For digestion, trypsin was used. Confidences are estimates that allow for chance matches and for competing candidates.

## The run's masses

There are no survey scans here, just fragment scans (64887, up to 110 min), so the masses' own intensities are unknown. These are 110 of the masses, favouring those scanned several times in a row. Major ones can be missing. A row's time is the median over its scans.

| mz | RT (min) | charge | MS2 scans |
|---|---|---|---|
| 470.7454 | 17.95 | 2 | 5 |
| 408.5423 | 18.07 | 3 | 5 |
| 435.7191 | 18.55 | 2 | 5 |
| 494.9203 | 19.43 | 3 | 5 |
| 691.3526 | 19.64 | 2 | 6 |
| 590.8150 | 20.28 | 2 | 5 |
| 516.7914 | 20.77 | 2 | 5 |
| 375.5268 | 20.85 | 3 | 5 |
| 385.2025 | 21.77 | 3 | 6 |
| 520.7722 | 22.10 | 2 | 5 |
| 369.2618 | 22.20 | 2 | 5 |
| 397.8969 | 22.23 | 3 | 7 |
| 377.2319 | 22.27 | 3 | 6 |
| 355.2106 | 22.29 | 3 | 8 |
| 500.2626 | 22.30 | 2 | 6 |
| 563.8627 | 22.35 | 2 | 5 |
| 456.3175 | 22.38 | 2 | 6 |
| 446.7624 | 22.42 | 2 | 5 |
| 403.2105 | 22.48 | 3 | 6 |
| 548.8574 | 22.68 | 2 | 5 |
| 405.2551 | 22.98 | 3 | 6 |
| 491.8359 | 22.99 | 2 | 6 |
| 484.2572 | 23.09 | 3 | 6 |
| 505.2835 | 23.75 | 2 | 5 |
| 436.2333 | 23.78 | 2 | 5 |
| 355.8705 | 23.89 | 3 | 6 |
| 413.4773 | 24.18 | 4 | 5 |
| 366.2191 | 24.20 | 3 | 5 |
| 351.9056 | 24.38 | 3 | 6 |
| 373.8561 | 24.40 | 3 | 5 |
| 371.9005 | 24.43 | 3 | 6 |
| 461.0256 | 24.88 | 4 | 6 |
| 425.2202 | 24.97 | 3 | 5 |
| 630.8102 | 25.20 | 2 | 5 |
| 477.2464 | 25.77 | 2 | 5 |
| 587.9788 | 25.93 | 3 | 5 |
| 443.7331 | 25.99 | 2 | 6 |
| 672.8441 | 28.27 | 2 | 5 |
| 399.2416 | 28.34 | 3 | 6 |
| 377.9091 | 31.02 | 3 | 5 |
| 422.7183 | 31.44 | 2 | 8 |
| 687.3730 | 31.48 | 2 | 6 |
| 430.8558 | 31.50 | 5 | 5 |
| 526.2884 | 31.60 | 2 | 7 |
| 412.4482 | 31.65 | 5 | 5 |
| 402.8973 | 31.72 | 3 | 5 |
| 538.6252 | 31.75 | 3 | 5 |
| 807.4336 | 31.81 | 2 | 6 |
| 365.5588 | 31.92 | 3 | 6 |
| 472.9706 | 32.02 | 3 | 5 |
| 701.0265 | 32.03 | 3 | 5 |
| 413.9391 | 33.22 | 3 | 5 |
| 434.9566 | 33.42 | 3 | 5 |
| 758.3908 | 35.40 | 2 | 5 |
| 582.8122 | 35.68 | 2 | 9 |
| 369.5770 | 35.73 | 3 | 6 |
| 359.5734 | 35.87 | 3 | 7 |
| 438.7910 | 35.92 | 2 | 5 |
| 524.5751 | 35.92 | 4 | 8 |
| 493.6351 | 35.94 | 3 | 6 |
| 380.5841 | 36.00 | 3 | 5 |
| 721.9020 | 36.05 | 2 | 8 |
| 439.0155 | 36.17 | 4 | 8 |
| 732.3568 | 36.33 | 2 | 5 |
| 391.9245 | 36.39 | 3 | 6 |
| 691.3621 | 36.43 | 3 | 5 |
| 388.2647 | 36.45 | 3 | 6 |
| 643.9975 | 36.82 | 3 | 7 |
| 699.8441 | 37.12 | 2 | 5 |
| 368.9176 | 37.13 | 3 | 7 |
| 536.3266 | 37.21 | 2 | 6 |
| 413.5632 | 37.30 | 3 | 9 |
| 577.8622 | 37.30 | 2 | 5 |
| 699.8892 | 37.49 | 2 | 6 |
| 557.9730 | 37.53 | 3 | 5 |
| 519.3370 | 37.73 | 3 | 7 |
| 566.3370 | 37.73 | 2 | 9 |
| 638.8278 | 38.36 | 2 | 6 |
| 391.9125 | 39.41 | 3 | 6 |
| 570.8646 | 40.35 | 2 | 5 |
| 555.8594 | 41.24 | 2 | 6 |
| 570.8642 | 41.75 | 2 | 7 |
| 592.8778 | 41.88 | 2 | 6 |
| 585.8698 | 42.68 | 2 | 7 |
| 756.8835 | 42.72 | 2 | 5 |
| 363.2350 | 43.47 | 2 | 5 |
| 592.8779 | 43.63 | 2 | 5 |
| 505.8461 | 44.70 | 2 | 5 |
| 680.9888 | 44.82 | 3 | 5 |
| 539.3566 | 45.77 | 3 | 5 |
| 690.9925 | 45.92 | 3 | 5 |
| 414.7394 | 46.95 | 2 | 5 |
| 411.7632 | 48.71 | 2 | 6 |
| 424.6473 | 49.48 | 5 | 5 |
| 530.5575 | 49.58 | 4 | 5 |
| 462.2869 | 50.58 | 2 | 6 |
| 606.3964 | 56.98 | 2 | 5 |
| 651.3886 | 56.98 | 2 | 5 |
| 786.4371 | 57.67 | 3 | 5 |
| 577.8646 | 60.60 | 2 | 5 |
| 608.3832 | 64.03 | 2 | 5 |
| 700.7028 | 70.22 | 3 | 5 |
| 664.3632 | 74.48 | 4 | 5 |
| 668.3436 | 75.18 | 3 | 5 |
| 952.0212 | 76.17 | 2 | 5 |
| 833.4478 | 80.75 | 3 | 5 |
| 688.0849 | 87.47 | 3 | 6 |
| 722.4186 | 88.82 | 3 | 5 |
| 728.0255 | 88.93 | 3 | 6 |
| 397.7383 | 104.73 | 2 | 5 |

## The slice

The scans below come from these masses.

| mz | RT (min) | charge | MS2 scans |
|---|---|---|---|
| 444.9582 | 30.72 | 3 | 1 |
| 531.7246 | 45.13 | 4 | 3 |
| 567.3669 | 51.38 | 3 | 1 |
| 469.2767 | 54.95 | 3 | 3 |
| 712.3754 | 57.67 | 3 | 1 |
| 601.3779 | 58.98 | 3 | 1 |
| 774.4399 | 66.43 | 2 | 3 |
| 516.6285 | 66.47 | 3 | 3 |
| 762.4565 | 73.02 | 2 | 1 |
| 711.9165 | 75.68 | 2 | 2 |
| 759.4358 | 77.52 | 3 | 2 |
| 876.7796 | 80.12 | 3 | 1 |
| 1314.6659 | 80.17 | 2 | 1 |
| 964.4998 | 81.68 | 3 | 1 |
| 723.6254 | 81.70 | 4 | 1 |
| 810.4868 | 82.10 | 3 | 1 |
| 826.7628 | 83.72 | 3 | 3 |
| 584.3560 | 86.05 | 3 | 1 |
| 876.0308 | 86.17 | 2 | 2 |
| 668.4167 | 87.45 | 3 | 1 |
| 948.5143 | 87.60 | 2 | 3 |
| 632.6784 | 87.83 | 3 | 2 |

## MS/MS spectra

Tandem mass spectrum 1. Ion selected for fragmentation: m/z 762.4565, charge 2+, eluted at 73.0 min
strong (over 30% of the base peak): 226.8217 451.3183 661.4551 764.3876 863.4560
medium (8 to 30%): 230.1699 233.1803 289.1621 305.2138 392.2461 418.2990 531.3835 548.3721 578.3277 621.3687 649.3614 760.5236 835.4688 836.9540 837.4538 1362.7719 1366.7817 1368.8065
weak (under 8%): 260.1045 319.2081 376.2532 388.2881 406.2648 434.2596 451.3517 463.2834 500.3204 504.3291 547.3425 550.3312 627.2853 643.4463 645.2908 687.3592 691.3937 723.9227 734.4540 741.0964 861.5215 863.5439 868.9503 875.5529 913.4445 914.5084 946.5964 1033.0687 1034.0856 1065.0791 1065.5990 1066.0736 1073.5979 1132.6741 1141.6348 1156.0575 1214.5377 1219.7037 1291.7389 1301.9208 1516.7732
Sequence: (tmtpro)-SWADVPLK(tmtpro) - almost certain, 99%
Peak labels: 305.2138 -> whole tag | 392.2461 -> b(1) | 451.3183 -> y(1) | 550.3312 -> a(2) | 578.3277 -> b(2) | 621.3687 -> a(3) | 643.4463 -> y(3)-H2O | 649.3614 -> b(3) | 661.4551 -> y(3) | 760.5236 -> y(4) | 764.3876 -> b(4) | 863.4560 -> b(5) | 875.5529 -> y(5) | 946.5964 -> y(6) | 1073.5979 -> b(7) | 1132.6741 -> y(7)

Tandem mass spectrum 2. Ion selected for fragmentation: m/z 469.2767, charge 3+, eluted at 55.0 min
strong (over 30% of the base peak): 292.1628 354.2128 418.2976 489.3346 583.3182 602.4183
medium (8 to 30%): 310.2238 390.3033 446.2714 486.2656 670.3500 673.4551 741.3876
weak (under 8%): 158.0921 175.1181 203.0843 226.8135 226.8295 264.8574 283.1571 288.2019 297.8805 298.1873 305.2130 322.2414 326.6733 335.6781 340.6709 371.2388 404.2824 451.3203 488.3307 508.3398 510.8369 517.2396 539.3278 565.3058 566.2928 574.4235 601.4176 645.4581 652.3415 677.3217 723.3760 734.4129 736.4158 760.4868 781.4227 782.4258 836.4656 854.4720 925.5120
Sequence: unassigned

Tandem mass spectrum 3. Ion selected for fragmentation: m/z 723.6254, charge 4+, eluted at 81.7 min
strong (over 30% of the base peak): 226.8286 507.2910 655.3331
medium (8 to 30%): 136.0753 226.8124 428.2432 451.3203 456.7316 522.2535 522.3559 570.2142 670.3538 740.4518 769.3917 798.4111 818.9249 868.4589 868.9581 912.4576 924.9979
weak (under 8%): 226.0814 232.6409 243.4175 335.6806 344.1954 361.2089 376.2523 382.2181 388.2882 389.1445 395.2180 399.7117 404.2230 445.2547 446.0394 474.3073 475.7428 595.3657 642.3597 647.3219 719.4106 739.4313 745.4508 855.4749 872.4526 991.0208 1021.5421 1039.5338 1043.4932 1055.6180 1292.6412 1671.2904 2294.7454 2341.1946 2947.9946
Sequence: (tmtpro)-AMYQNMLVVIDPNQDDQPALRR - almost certain, 99%
Peak labels: 136.0753 -> imm Y | 376.2523 -> b(1) | 428.2432 -> y(7)++ | 507.2910 -> b(2) | 570.2142 -> internal PNQDD | 595.3657 -> y(5)-NH3 | 642.3597 -> a(3) | 655.3331 -> y(11)++ | 670.3538 -> b(3) | 740.4518 -> y(6) | 769.3917 -> y(13)++ | 798.4111 -> b(4) | 818.9249 -> y(14)++ | 855.4749 -> y(7) | 868.4589 -> y(15)++ | 868.9581 -> y(15)++ isotope | 912.4576 -> b(5) | 924.9979 -> y(16)++ | 1043.4932 -> b(6) | 1292.6412 -> y(11)-NH3

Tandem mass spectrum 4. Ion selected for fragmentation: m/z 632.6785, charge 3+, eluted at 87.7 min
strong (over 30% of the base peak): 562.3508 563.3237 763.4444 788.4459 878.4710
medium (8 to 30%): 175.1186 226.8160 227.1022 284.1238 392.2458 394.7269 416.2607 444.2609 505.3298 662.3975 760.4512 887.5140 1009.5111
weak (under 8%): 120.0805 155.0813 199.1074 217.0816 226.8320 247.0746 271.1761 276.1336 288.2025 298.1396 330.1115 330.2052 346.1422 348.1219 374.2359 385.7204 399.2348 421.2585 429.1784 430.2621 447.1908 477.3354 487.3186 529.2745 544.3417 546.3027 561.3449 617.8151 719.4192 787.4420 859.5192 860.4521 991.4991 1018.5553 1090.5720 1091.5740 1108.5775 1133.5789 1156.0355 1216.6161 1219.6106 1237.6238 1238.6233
Sequence: (tmtpro)-SIGPEVMDTVFQIR - almost certain, 99%
Peak labels: 120.0805 -> imm F | 155.0813 -> internal GP | 175.1186 -> y(1) | 199.1074 -> internal PE-CO | 217.0816 -> internal DT | 227.1022 -> internal PE | 247.0746 -> internal MD | 271.1761 -> y(2)-NH3 | 276.1336 -> internal FQ | 284.1238 -> internal GPE | 288.2025 -> y(2) | 330.1115 -> internal MDT-H2O | 346.1422 -> internal VMD | 348.1219 -> internal MDT | 392.2458 -> b(1) | 399.2348 -> y(3)-NH3 | 416.2607 -> y(3) | 447.1908 -> internal VMDT | 477.3354 -> a(2) | 487.3186 -> b(2)-H2O | 505.3298 -> b(2) | 544.3417 -> b(3)-H2O | 546.3027 -> y(4)-NH3 | 562.3508 -> b(3) | 563.3237 -> y(4) | 662.3975 -> y(5) | 760.4512 -> a(5) | 763.4444 -> y(6) | 788.4459 -> b(5) | 859.5192 -> a(6) | 878.4710 -> y(7) | 887.5140 -> b(6) | 991.4991 -> y(8)-H2O | 1009.5111 -> y(8) | 1018.5553 -> b(7) | 1090.5720 -> y(9)-H2O | 1091.5740 -> y(9)-H2O isotope | 1108.5775 -> y(9) | 1133.5789 -> b(8) | 1216.6161 -> b(9)-H2O | 1219.6106 -> y(10)-H2O | 1237.6238 -> y(10) | 1238.6233 -> y(10) isotope

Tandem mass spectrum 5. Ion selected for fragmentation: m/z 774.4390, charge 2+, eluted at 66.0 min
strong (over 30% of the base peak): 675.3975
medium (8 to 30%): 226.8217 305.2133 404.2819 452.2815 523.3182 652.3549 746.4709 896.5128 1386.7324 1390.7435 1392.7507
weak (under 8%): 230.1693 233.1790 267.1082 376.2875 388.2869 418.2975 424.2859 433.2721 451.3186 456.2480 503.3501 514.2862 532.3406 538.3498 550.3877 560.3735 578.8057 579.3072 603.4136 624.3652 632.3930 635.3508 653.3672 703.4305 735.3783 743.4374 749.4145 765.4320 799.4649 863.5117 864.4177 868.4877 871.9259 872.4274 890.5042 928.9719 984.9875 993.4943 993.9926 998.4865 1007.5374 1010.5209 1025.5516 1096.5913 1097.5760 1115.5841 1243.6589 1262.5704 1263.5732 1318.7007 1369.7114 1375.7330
Sequence: (tmtpro)-FAEPFNSK(tmtpro) - almost certain, 99%
Peak labels: 305.2133 -> whole tag | 424.2859 -> a(1) | 451.3186 -> y(1) | 452.2815 -> b(1) | 523.3182 -> b(2) | 538.3498 -> y(2) | 624.3652 -> a(3) | 652.3549 -> b(3) | 749.4145 -> b(4) | 765.4320 -> precursor-H2O++ | 799.4649 -> y(4) | 896.5128 -> y(5) | 993.4943 -> b(6)-NH3 | 1007.5374 -> y(6)-H2O | 1010.5209 -> b(6) | 1025.5516 -> y(6) | 1096.5913 -> y(7)

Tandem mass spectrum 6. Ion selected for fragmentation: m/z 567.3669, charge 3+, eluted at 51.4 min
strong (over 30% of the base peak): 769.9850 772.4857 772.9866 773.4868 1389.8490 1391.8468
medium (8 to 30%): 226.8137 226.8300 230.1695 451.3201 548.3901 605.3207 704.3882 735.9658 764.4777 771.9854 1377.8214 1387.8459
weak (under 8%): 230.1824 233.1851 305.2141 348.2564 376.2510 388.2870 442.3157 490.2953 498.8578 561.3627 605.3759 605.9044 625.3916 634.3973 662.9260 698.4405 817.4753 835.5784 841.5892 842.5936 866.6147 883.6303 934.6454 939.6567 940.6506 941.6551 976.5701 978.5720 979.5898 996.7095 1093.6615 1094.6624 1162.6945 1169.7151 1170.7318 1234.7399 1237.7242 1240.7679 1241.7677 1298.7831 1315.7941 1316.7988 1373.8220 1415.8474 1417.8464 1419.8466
Sequence: (tmtpro)-ANDVLK(tmtpro)K(tmtpro) - almost certain, 99%
Peak labels: 305.2141 -> whole tag | 348.2564 -> a(1) | 376.2510 -> b(1) | 442.3157 -> y(2)++ | 451.3201 -> y(1) | 490.2953 -> b(2) | 498.8578 -> y(3)++ | 548.3901 -> y(4)++ | 561.3627 -> precursor-H2O+++ | 605.3207 -> b(3) | 605.9044 -> y(5)++ | 625.3916 -> b(6)++ | 662.9260 -> y(6)++ | 704.3882 -> b(4) | 817.4753 -> b(5) | 883.6303 -> y(2) | 996.7095 -> y(3)

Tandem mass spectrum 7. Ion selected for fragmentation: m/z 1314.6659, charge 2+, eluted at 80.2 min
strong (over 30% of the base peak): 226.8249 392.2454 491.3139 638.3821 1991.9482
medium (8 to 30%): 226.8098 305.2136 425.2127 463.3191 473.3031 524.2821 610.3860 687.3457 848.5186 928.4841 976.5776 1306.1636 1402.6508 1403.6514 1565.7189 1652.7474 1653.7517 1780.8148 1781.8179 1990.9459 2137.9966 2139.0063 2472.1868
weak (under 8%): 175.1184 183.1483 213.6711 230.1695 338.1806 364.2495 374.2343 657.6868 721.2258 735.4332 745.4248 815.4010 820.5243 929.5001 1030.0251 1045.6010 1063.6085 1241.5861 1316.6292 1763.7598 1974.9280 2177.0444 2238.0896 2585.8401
Sequence: (tmtpro)-SVFPIQSYSGNSELQYVSYR - almost certain, 99%
Peak labels: 175.1184 -> y(1) | 305.2136 -> whole tag | 338.1806 -> y(2) | 364.2495 -> a(1) | 392.2454 -> b(1) | 425.2127 -> y(3) | 463.3191 -> a(2) | 473.3031 -> b(2)-H2O | 491.3139 -> b(2) | 524.2821 -> y(4) | 610.3860 -> a(3) | 638.3821 -> b(3) | 687.3457 -> y(5) | 735.4332 -> b(4) | 815.4010 -> y(6) | 820.5243 -> a(5) | 848.5186 -> b(5) | 928.4841 -> y(7) | 976.5776 -> b(6) | 1045.6010 -> b(7)-H2O | 1063.6085 -> b(7) | 1241.5861 -> y(10)-NH3 | 1402.6508 -> y(12) | 1403.6514 -> y(12) isotope | 1565.7189 -> y(13) | 1652.7474 -> y(14) | 1653.7517 -> y(14) isotope | 1780.8148 -> y(15) | 1990.9459 -> y(17) | 2137.9966 -> y(18) | 2139.0063 -> y(18) isotope

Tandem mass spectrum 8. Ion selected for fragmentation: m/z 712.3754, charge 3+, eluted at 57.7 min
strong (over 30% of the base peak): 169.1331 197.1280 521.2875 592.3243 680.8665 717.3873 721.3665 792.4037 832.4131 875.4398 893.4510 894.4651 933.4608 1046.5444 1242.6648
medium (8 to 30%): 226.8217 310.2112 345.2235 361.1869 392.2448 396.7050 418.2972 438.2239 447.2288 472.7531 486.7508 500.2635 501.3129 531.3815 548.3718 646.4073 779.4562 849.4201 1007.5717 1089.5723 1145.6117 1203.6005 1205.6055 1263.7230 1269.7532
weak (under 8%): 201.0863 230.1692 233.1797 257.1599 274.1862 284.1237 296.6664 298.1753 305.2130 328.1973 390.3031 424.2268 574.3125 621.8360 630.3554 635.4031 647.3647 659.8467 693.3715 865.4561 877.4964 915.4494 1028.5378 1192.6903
Sequence: (tmtpro)-SEAEATPVITDSEGVAVR - almost certain, 99%
Peak labels: 169.1331 -> internal PV-CO | 197.1280 -> internal PV | 201.0863 -> internal EA | 257.1599 -> y(2)-NH3 | 274.1862 -> y(2) | 298.1753 -> internal TPV | 305.2130 -> whole tag | 310.2112 -> internal PVI | 328.1973 -> y(3)-NH3 | 345.2235 -> y(3) | 392.2448 -> b(1) | 501.3129 -> y(5) | 521.2875 -> b(2) | 574.3125 -> b(3)-H2O | 592.3243 -> b(3) | 621.8360 -> y(12)++ | 630.3554 -> y(6) | 693.3715 -> a(4) | 717.3873 -> y(7) | 721.3665 -> b(4) | 792.4037 -> b(5) | 832.4131 -> y(8) | 865.4561 -> a(6) | 875.4398 -> b(6)-H2O | 893.4510 -> b(6) | 915.4494 -> y(9)-H2O | 933.4608 -> y(9) | 1028.5378 -> y(10)-H2O | 1046.5444 -> y(10) | 1089.5723 -> b(8) | 1145.6117 -> y(11) | 1242.6648 -> y(12)

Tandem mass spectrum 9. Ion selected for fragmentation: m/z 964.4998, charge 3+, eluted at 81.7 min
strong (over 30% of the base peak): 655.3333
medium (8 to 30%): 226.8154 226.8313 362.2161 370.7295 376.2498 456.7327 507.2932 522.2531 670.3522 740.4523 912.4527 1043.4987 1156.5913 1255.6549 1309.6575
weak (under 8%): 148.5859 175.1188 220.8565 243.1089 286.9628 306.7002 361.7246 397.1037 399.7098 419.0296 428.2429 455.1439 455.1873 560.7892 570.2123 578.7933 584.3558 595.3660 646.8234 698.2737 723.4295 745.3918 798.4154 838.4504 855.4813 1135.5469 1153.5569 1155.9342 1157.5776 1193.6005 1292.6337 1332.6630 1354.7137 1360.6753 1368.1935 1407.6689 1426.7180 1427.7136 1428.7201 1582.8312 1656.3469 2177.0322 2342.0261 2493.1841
The same neutral mass as scan 3, at another charge and at about the same time. Shared peaks include scan 3's b(3), b(4), b(5), b(6), y(6), y(7), y(7)++ and y(11)++.
Sequence: (tmtpro)-AMYQNMLVVIDPNQDDQPALRR - almost certain, 99%
Peak labels: 175.1188 -> y(1) | 243.1089 -> internal QN | 306.7002 -> y(5)++ | 362.2161 -> y(6)-NH3++ | 370.7295 -> y(6)++ | 376.2498 -> b(1) | 428.2429 -> y(7)++ | 455.1873 -> internal DPNQ | 507.2932 -> b(2) | 570.2123 -> internal PNQDD | 595.3660 -> y(5)-NH3 | 646.8234 -> y(11)-NH3++ | 655.3333 -> y(11)++ | 670.3522 -> b(3) | 698.2737 -> internal PNQDDQ | 723.4295 -> y(6)-NH3 | 740.4523 -> y(6) | 798.4154 -> b(4) | 838.4504 -> y(7)-NH3 | 855.4813 -> y(7) | 912.4527 -> b(5) | 1043.4987 -> b(6) | 1156.5913 -> b(7) | 1255.6549 -> b(8) | 1292.6337 -> y(11)-NH3 | 1309.6575 -> y(11) | 1354.7137 -> b(9) | 1407.6689 -> y(12)-NH3 | 1582.8312 -> b(11)

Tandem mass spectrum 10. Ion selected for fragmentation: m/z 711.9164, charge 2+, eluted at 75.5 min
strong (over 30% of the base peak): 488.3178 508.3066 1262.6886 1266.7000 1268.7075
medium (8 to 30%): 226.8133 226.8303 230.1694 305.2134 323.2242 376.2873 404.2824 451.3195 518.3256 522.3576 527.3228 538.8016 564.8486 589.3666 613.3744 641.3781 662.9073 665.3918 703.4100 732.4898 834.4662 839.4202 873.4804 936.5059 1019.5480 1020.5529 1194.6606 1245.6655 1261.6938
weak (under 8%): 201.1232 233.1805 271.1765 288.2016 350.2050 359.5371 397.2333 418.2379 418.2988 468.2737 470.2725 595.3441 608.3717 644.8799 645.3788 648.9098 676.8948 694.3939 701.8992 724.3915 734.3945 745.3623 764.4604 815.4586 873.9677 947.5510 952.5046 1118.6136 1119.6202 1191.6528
Sequence: (tmtpro)-VFGPELSTLR - highly likely, 90%
Peak labels: 271.1765 -> y(2)-NH3 | 288.2016 -> y(2) | 305.2134 -> whole tag | 376.2873 -> a(1) | 404.2824 -> b(1) | 589.3666 -> y(5) | 608.3717 -> b(3) | 815.4586 -> y(7) | 834.4662 -> b(5) | 947.5510 -> b(6) | 1019.5480 -> y(9)

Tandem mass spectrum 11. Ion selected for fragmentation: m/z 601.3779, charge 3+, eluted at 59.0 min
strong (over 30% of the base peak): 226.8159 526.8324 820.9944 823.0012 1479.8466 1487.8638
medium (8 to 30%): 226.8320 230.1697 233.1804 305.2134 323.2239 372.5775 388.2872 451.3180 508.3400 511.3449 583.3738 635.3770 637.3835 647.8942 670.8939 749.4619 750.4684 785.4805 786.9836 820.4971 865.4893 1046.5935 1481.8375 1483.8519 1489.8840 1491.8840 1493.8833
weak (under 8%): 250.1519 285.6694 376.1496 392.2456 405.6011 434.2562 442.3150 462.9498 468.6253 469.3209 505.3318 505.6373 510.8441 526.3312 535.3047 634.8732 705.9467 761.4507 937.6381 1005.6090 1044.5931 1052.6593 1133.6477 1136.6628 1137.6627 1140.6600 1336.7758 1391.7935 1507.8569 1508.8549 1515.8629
Sequence: (tmtpro)-SLK(tmtpro)DLEGK(tmtpro) - about even, 50% / (tmtpro)-SIK(tmtpro)DLEGK(tmtpro) - about even, 50%
Peak labels, taking the likeliest candidate: 305.2134 -> whole tag | 392.2456 -> b(1) | 451.3180 -> y(1) | 469.3209 -> b(3)++ | 505.3318 -> b(2) | 508.3400 -> y(2) | 526.8324 -> b(4)++ | 583.3738 -> b(5)++ | 637.3835 -> y(3) | 647.8942 -> b(6)++ | 705.9467 -> y(7)++ | 750.4684 -> y(4) | 865.4893 -> y(5) | 937.6381 -> b(3) | 1052.6593 -> b(4)

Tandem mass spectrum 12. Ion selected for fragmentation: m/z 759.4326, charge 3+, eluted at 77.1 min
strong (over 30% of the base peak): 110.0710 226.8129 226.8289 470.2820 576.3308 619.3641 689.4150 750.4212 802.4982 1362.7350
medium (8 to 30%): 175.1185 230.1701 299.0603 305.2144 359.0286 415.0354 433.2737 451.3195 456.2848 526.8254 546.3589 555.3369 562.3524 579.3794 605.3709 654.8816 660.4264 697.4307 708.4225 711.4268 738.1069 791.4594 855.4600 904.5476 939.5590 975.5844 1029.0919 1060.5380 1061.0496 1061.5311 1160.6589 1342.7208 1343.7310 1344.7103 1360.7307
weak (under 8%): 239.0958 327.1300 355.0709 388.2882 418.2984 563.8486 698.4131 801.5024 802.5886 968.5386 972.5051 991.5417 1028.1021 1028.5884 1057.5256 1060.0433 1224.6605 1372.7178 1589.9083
Sequence: (tmtpro)-AAEIIHIGQAIM(ox)EQK(tmtpro) - almost certain, 99%
Peak labels: 110.0710 -> imm H | 305.2144 -> whole tag | 451.3195 -> y(1) | 470.2820 -> b(6)++ | 526.8254 -> b(7)++ | 555.3369 -> b(8)++ | 562.3524 -> y(2)-NH3 | 576.3308 -> b(3) | 579.3794 -> y(2) | 619.3641 -> b(9)++ | 654.8816 -> b(10)++ | 689.4150 -> b(4) | 708.4225 -> y(3) | 711.4268 -> b(11)++ | 738.1069 -> precursor-CH4SO+++ | 791.4594 -> y(4)-CH4SO | 802.4982 -> b(5) | 855.4600 -> y(4) | 904.5476 -> y(5)-CH4SO | 939.5590 -> b(6) | 968.5386 -> y(5) | 975.5844 -> y(6)-CH4SO | 1160.6589 -> y(8)-CH4SO | 1224.6605 -> y(8)

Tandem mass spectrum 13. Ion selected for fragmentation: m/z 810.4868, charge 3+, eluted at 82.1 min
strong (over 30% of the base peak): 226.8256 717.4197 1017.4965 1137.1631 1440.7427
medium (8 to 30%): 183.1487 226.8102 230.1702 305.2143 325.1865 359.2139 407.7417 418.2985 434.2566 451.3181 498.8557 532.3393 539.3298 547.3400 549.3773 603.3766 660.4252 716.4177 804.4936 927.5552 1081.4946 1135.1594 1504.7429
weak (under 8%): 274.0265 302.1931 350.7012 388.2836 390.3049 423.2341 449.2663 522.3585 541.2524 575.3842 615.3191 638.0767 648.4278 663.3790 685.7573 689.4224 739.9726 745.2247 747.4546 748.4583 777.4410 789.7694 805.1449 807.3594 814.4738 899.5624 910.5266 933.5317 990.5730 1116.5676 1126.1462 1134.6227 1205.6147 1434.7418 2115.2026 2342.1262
Sequence: (tmtpro)-ELLSNASDAIDK(tmtpro)LK(tmtpro) - highly likely, 90%
Peak labels: 305.2143 -> whole tag | 434.2566 -> b(1) | 451.3181 -> y(1) | 498.8557 -> y(3)++ | 547.3400 -> b(2) | 648.4278 -> y(6)++ | 660.4252 -> b(3) | 747.4546 -> b(4) | 933.5317 -> b(12)++
Likely also present: (tmtpro)-LNANPIPVQVPIGM(ox)EDTFR, 3+, precursor 811.10. Ions: 423.2341 -> y(3) | 532.3393 -> b(2) | 603.3766 -> b(3) | 717.4197 -> b(4) | 814.4738 -> b(5) | 927.5552 -> b(6) | 1081.4946 -> y(9) | 1504.7429 -> y(13)

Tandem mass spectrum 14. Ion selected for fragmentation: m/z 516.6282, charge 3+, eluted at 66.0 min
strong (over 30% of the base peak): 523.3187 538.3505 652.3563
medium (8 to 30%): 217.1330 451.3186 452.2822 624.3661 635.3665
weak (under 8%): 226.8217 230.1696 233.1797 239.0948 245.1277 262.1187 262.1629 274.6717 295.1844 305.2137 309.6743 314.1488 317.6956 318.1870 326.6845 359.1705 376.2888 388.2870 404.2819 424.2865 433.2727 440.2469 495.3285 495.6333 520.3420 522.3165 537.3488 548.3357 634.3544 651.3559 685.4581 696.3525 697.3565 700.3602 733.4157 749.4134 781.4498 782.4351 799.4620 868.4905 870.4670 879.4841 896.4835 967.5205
Same neutral mass as scan 5, at another charge and at about the same time. The peaks in common include that scan's b(1), b(2), b(3), b(4), y(1), y(2) and y(4).
Sequence: (tmtpro)-FAEPFNSK(tmtpro) - almost certain, 99%
Peak labels: 217.1330 -> internal PF-CO | 245.1277 -> internal PF | 262.1187 -> internal FN | 305.2137 -> whole tag | 317.6956 -> y(3)-H2O++ | 318.1870 -> y(3)-NH3++ | 359.1705 -> internal PFN | 424.2865 -> a(1) | 440.2469 -> y(5)-NH3++ | 451.3186 -> y(1) | 452.2822 -> b(1) | 495.3285 -> a(2) | 520.3420 -> y(2)-H2O | 523.3187 -> b(2) | 538.3505 -> y(2) | 624.3661 -> a(3) | 634.3544 -> b(3)-H2O | 635.3665 -> y(3)-NH3 | 652.3563 -> b(3) | 749.4134 -> b(4) | 781.4498 -> y(4)-H2O | 782.4351 -> y(4)-NH3 | 799.4620 -> y(4) | 868.4905 -> a(5) | 879.4841 -> y(5)-NH3 | 896.4835 -> b(5)

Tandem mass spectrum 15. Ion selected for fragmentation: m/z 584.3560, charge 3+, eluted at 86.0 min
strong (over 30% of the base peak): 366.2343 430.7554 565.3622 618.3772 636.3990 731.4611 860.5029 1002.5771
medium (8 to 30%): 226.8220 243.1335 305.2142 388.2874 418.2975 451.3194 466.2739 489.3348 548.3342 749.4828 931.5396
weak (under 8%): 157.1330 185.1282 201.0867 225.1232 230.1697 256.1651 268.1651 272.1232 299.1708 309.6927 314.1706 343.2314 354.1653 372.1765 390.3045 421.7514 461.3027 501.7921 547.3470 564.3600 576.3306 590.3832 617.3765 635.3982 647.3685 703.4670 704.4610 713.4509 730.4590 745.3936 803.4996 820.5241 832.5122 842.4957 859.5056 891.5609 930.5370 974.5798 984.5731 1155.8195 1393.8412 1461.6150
Sequence: (tmtpro)-IAELEAALANK(tmtpro) - almost certain, 99%
Peak labels: 157.1330 -> internal AL-CO | 185.1282 -> internal AL | 201.0867 -> internal AE | 225.1232 -> internal EL-H2O | 243.1335 -> internal EL | 256.1651 -> internal AAL | 272.1232 -> internal EAA | 299.1708 -> internal LAN | 305.2142 -> whole tag | 314.1706 -> internal AEL | 354.1653 -> internal ELE-H2O | 372.1765 -> internal ELE | 390.3045 -> a(1) | 418.2975 -> b(1) | 451.3194 -> y(1) | 489.3348 -> b(2) | 548.3342 -> y(2)-NH3 | 565.3622 -> y(2) | 590.3832 -> a(3) | 618.3772 -> b(3) | 636.3990 -> y(3) | 703.4670 -> a(4) | 713.4509 -> b(4)-H2O | 731.4611 -> b(4) | 749.4828 -> y(4) | 803.4996 -> y(5)-NH3 | 820.5241 -> y(5) | 832.5122 -> a(5) | 842.4957 -> b(5)-H2O | 860.5029 -> b(5) | 891.5609 -> y(6) | 931.5396 -> b(6) | 974.5798 -> a(7) | 984.5731 -> b(7)-H2O | 1002.5771 -> b(7)

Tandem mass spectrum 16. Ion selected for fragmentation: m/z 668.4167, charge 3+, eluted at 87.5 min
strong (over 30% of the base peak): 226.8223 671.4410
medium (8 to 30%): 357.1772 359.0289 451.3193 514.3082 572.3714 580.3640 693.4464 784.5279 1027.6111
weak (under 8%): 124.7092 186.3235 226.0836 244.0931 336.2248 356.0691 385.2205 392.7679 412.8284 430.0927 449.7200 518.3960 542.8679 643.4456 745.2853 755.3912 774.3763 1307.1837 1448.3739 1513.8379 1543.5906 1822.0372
Sequence: (tmtpro)-GPLVLQDVALIEK(tmtpro) - almost certain, 99%
Peak labels: 357.1772 -> internal LQD | 451.3193 -> y(1) | 572.3714 -> b(3) | 580.3640 -> y(2) | 643.4456 -> a(4) | 671.4410 -> b(4) | 693.4464 -> y(3) | 784.5279 -> b(5) | 1027.6111 -> b(7)

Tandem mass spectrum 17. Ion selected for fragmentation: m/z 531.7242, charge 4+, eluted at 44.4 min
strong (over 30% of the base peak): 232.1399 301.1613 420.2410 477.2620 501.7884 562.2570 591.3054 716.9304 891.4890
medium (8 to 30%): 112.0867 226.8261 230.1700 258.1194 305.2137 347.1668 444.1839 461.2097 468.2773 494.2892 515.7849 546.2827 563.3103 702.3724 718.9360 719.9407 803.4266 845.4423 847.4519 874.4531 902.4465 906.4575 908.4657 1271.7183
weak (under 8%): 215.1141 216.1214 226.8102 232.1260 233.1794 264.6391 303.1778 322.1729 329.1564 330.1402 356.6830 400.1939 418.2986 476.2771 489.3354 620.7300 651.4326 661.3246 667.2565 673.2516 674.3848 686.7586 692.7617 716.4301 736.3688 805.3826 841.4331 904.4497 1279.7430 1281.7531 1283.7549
Sequence: unassigned

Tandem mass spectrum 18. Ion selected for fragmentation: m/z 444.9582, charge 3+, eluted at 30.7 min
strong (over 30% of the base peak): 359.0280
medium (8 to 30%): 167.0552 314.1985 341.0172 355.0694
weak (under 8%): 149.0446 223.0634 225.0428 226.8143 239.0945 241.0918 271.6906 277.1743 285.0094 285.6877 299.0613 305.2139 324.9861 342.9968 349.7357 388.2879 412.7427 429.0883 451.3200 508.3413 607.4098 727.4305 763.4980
Sequence: (tmtpro)-KHGVVGK(tmtpro) - about even, 40% / K(tmtpro)HGVVGK(tmtpro) - about even, 40%
Peak labels, taking the likeliest candidate: 277.1743 -> b(2)-NH3++ | 285.6877 -> b(2)++ | 305.2139 -> whole tag | 314.1985 -> b(3)++ | 451.3200 -> y(1) | 508.3413 -> y(2) | 607.4098 -> y(3) | 763.4980 -> y(5)

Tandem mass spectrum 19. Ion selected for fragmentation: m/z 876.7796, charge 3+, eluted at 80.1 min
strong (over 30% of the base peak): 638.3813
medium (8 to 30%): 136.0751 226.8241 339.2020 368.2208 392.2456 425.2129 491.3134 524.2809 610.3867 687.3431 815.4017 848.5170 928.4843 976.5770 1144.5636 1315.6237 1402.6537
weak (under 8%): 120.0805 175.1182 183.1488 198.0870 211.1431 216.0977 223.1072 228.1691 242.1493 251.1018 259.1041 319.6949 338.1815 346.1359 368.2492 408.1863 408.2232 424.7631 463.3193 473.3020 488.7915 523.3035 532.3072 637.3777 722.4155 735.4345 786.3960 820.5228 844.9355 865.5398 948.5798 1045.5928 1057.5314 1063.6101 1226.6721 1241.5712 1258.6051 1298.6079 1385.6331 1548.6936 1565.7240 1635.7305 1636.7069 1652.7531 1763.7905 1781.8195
The same neutral mass as scan 7, at another charge and at about the same time. Shared peaks include that scan's y(3), y(4), y(5), y(6), y(7), y(12), y(13) and y(14).
Sequence: (tmtpro)-SVFPIQSYSGNSELQYVSYR - almost certain, 99%
Peak labels: 120.0805 -> imm F | 136.0751 -> imm Y | 175.1182 -> y(1) | 183.1488 -> internal PI-CO | 198.0870 -> internal QS-H2O | 211.1431 -> internal PI | 216.0977 -> internal QS | 223.1072 -> internal SY-CO | 242.1493 -> internal IQ | 251.1018 -> internal SY | 259.1041 -> internal SGN | 338.1815 -> y(2) | 339.2020 -> internal PIQ | 346.1359 -> internal SGNS | 392.2456 -> b(1) | 408.1863 -> y(3)-NH3 | 425.2129 -> y(3) | 463.3193 -> a(2) | 473.3020 -> b(2)-H2O | 491.3134 -> b(2) | 524.2809 -> y(4) | 610.3867 -> a(3) | 638.3813 -> b(3) | 687.3431 -> y(5) | 735.4345 -> b(4) | 815.4017 -> y(6) | 820.5228 -> a(5) | 848.5170 -> b(5) | 928.4843 -> y(7) | 948.5798 -> a(6) | 976.5770 -> b(6) | 1045.5928 -> b(7)-H2O | 1057.5314 -> y(8) | 1063.6101 -> b(7) | 1144.5636 -> y(9) | 1226.6721 -> b(8) | 1241.5712 -> y(10)-NH3 | 1258.6051 -> y(10) | 1298.6079 -> y(11)-NH3 | 1315.6237 -> y(11) | 1385.6331 -> y(12)-NH3 | 1402.6537 -> y(12) | 1548.6936 -> y(13)-NH3 | 1565.7240 -> y(13) | 1635.7305 -> y(14)-NH3 | 1652.7531 -> y(14) | 1763.7905 -> y(15)-NH3

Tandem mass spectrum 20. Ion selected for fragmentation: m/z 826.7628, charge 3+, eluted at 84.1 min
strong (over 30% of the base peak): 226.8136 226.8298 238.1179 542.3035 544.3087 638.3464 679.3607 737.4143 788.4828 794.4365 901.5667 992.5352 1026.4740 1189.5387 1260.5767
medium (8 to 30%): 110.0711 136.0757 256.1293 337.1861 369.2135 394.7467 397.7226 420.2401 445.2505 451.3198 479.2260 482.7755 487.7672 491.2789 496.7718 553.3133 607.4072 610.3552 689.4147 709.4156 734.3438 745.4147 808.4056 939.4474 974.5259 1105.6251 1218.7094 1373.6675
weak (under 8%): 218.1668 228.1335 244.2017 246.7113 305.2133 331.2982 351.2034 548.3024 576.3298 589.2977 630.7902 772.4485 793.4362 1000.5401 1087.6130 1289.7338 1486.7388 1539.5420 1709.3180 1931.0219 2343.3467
Sequence: (tmtpro)-DAFVGPTLIAYSMEHPGAAAR - almost certain, 99%
Peak labels: 110.0711 -> imm H | 136.0757 -> imm Y | 238.1179 -> internal GPT-H2O | 256.1293 -> internal GPT | 305.2133 -> whole tag | 369.2135 -> internal GPTL | 420.2401 -> b(1) | 445.2505 -> y(5) | 491.2789 -> b(2) | 542.3035 -> y(6) | 610.3552 -> a(3) | 630.7902 -> y(12)++ | 638.3464 -> b(3) | 679.3607 -> y(7) | 709.4156 -> a(4) | 737.4143 -> b(4) | 794.4365 -> b(5) | 808.4056 -> y(8) | 939.4474 -> y(9) | 974.5259 -> b(7)-H2O | 992.5352 -> b(7) | 1026.4740 -> y(10) | 1087.6130 -> b(8)-H2O | 1105.6251 -> b(8) | 1189.5387 -> y(11) | 1218.7094 -> b(9) | 1260.5767 -> y(12) | 1289.7338 -> b(10) | 1373.6675 -> y(13) | 1486.7388 -> y(14)

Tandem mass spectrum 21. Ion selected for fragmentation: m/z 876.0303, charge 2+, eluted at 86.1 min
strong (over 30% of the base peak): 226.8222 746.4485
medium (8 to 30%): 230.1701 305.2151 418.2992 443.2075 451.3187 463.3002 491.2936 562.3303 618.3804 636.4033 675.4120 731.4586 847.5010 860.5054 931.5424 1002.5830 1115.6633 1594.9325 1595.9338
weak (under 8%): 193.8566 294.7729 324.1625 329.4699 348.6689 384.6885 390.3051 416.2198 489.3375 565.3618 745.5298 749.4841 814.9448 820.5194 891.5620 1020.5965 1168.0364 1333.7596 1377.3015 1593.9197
The same neutral mass as scan 15, at another charge and at about the same time. Recurring here: scan 15's b(6), b(7), y(1), y(2), y(3), y(4), y(5) and y(6).
Sequence: (tmtpro)-IAELEAALANK(tmtpro) - almost certain, 99%
Peak labels: 305.2151 -> whole tag | 390.3051 -> a(1) | 418.2992 -> b(1) | 451.3187 -> y(1) | 489.3375 -> b(2) | 565.3618 -> y(2) | 618.3804 -> b(3) | 636.4033 -> y(3) | 731.4586 -> b(4) | 749.4841 -> y(4) | 820.5194 -> y(5) | 860.5054 -> b(5) | 891.5620 -> y(6) | 931.5424 -> b(6) | 1002.5830 -> b(7) | 1020.5965 -> y(7) | 1115.6633 -> b(8) | 1333.7596 -> y(10)

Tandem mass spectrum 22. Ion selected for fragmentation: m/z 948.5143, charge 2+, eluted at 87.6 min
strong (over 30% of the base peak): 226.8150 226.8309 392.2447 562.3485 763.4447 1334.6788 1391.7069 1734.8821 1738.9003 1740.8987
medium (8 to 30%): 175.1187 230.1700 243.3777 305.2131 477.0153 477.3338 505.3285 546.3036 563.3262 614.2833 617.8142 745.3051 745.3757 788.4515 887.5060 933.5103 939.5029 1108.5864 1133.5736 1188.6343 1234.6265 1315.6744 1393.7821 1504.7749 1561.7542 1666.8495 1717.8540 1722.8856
The same neutral mass as scan 4, at another charge and at about the same time. Shared peaks include that scan's b(3), b(5), b(6), b(8), y(1), y(4), y(6) and y(9).
Sequence: (tmtpro)-SIGPEVMDTVFQIR - almost certain, 99%
Peak labels: 175.1187 -> y(1) | 305.2131 -> whole tag | 392.2447 -> b(1) | 477.3338 -> a(2) | 505.3285 -> b(2) | 546.3036 -> y(4)-NH3 | 562.3485 -> b(3) | 563.3262 -> y(4) | 763.4447 -> y(6) | 788.4515 -> b(5) | 887.5060 -> b(6) | 939.5029 -> precursor-H2O++ | 1108.5864 -> y(9) | 1133.5736 -> b(8) | 1234.6265 -> b(9) | 1315.6744 -> b(10)-H2O | 1334.6788 -> y(11) | 1391.7069 -> y(12) | 1504.7749 -> y(13)

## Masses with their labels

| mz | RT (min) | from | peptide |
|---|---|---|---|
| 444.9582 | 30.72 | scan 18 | (tmtpro)-KHGVVGK(tmtpro) (only a guess) |
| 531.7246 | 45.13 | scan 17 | not assigned |
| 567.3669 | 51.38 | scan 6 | (tmtpro)-ANDVLK(tmtpro)K(tmtpro) |
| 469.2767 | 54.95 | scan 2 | not assigned |
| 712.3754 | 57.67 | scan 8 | (tmtpro)-SEAEATPVITDSEGVAVR |
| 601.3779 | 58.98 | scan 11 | (tmtpro)-SLK(tmtpro)DLEGK(tmtpro) (I or L uncertain) |
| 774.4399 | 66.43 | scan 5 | (tmtpro)-FAEPFNSK(tmtpro) |
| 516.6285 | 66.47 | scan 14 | (tmtpro)-FAEPFNSK(tmtpro) |
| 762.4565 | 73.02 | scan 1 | (tmtpro)-SWADVPLK(tmtpro) |
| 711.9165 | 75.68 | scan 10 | (tmtpro)-VFGPELSTLR |
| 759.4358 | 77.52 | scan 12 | (tmtpro)-AAEIIHIGQAIM(ox)EQK(tmtpro) |
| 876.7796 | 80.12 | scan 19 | (tmtpro)-SVFPIQSYSGNSELQYVSYR |
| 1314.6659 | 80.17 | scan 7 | (tmtpro)-SVFPIQSYSGNSELQYVSYR |
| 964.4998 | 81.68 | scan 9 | (tmtpro)-AMYQNMLVVIDPNQDDQPALRR |
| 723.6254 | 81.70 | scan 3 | (tmtpro)-AMYQNMLVVIDPNQDDQPALRR |
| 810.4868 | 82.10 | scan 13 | (tmtpro)-ELLSNASDAIDK(tmtpro)LK(tmtpro) |
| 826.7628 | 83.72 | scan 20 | (tmtpro)-DAFVGPTLIAYSMEHPGAAAR |
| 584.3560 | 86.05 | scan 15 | (tmtpro)-IAELEAALANK(tmtpro) |
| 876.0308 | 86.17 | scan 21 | (tmtpro)-IAELEAALANK(tmtpro) |
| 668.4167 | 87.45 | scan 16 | (tmtpro)-GPLVLQDVALIEK(tmtpro) |
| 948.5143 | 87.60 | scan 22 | (tmtpro)-SIGPEVMDTVFQIR |
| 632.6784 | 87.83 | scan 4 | (tmtpro)-SIGPEVMDTVFQIR |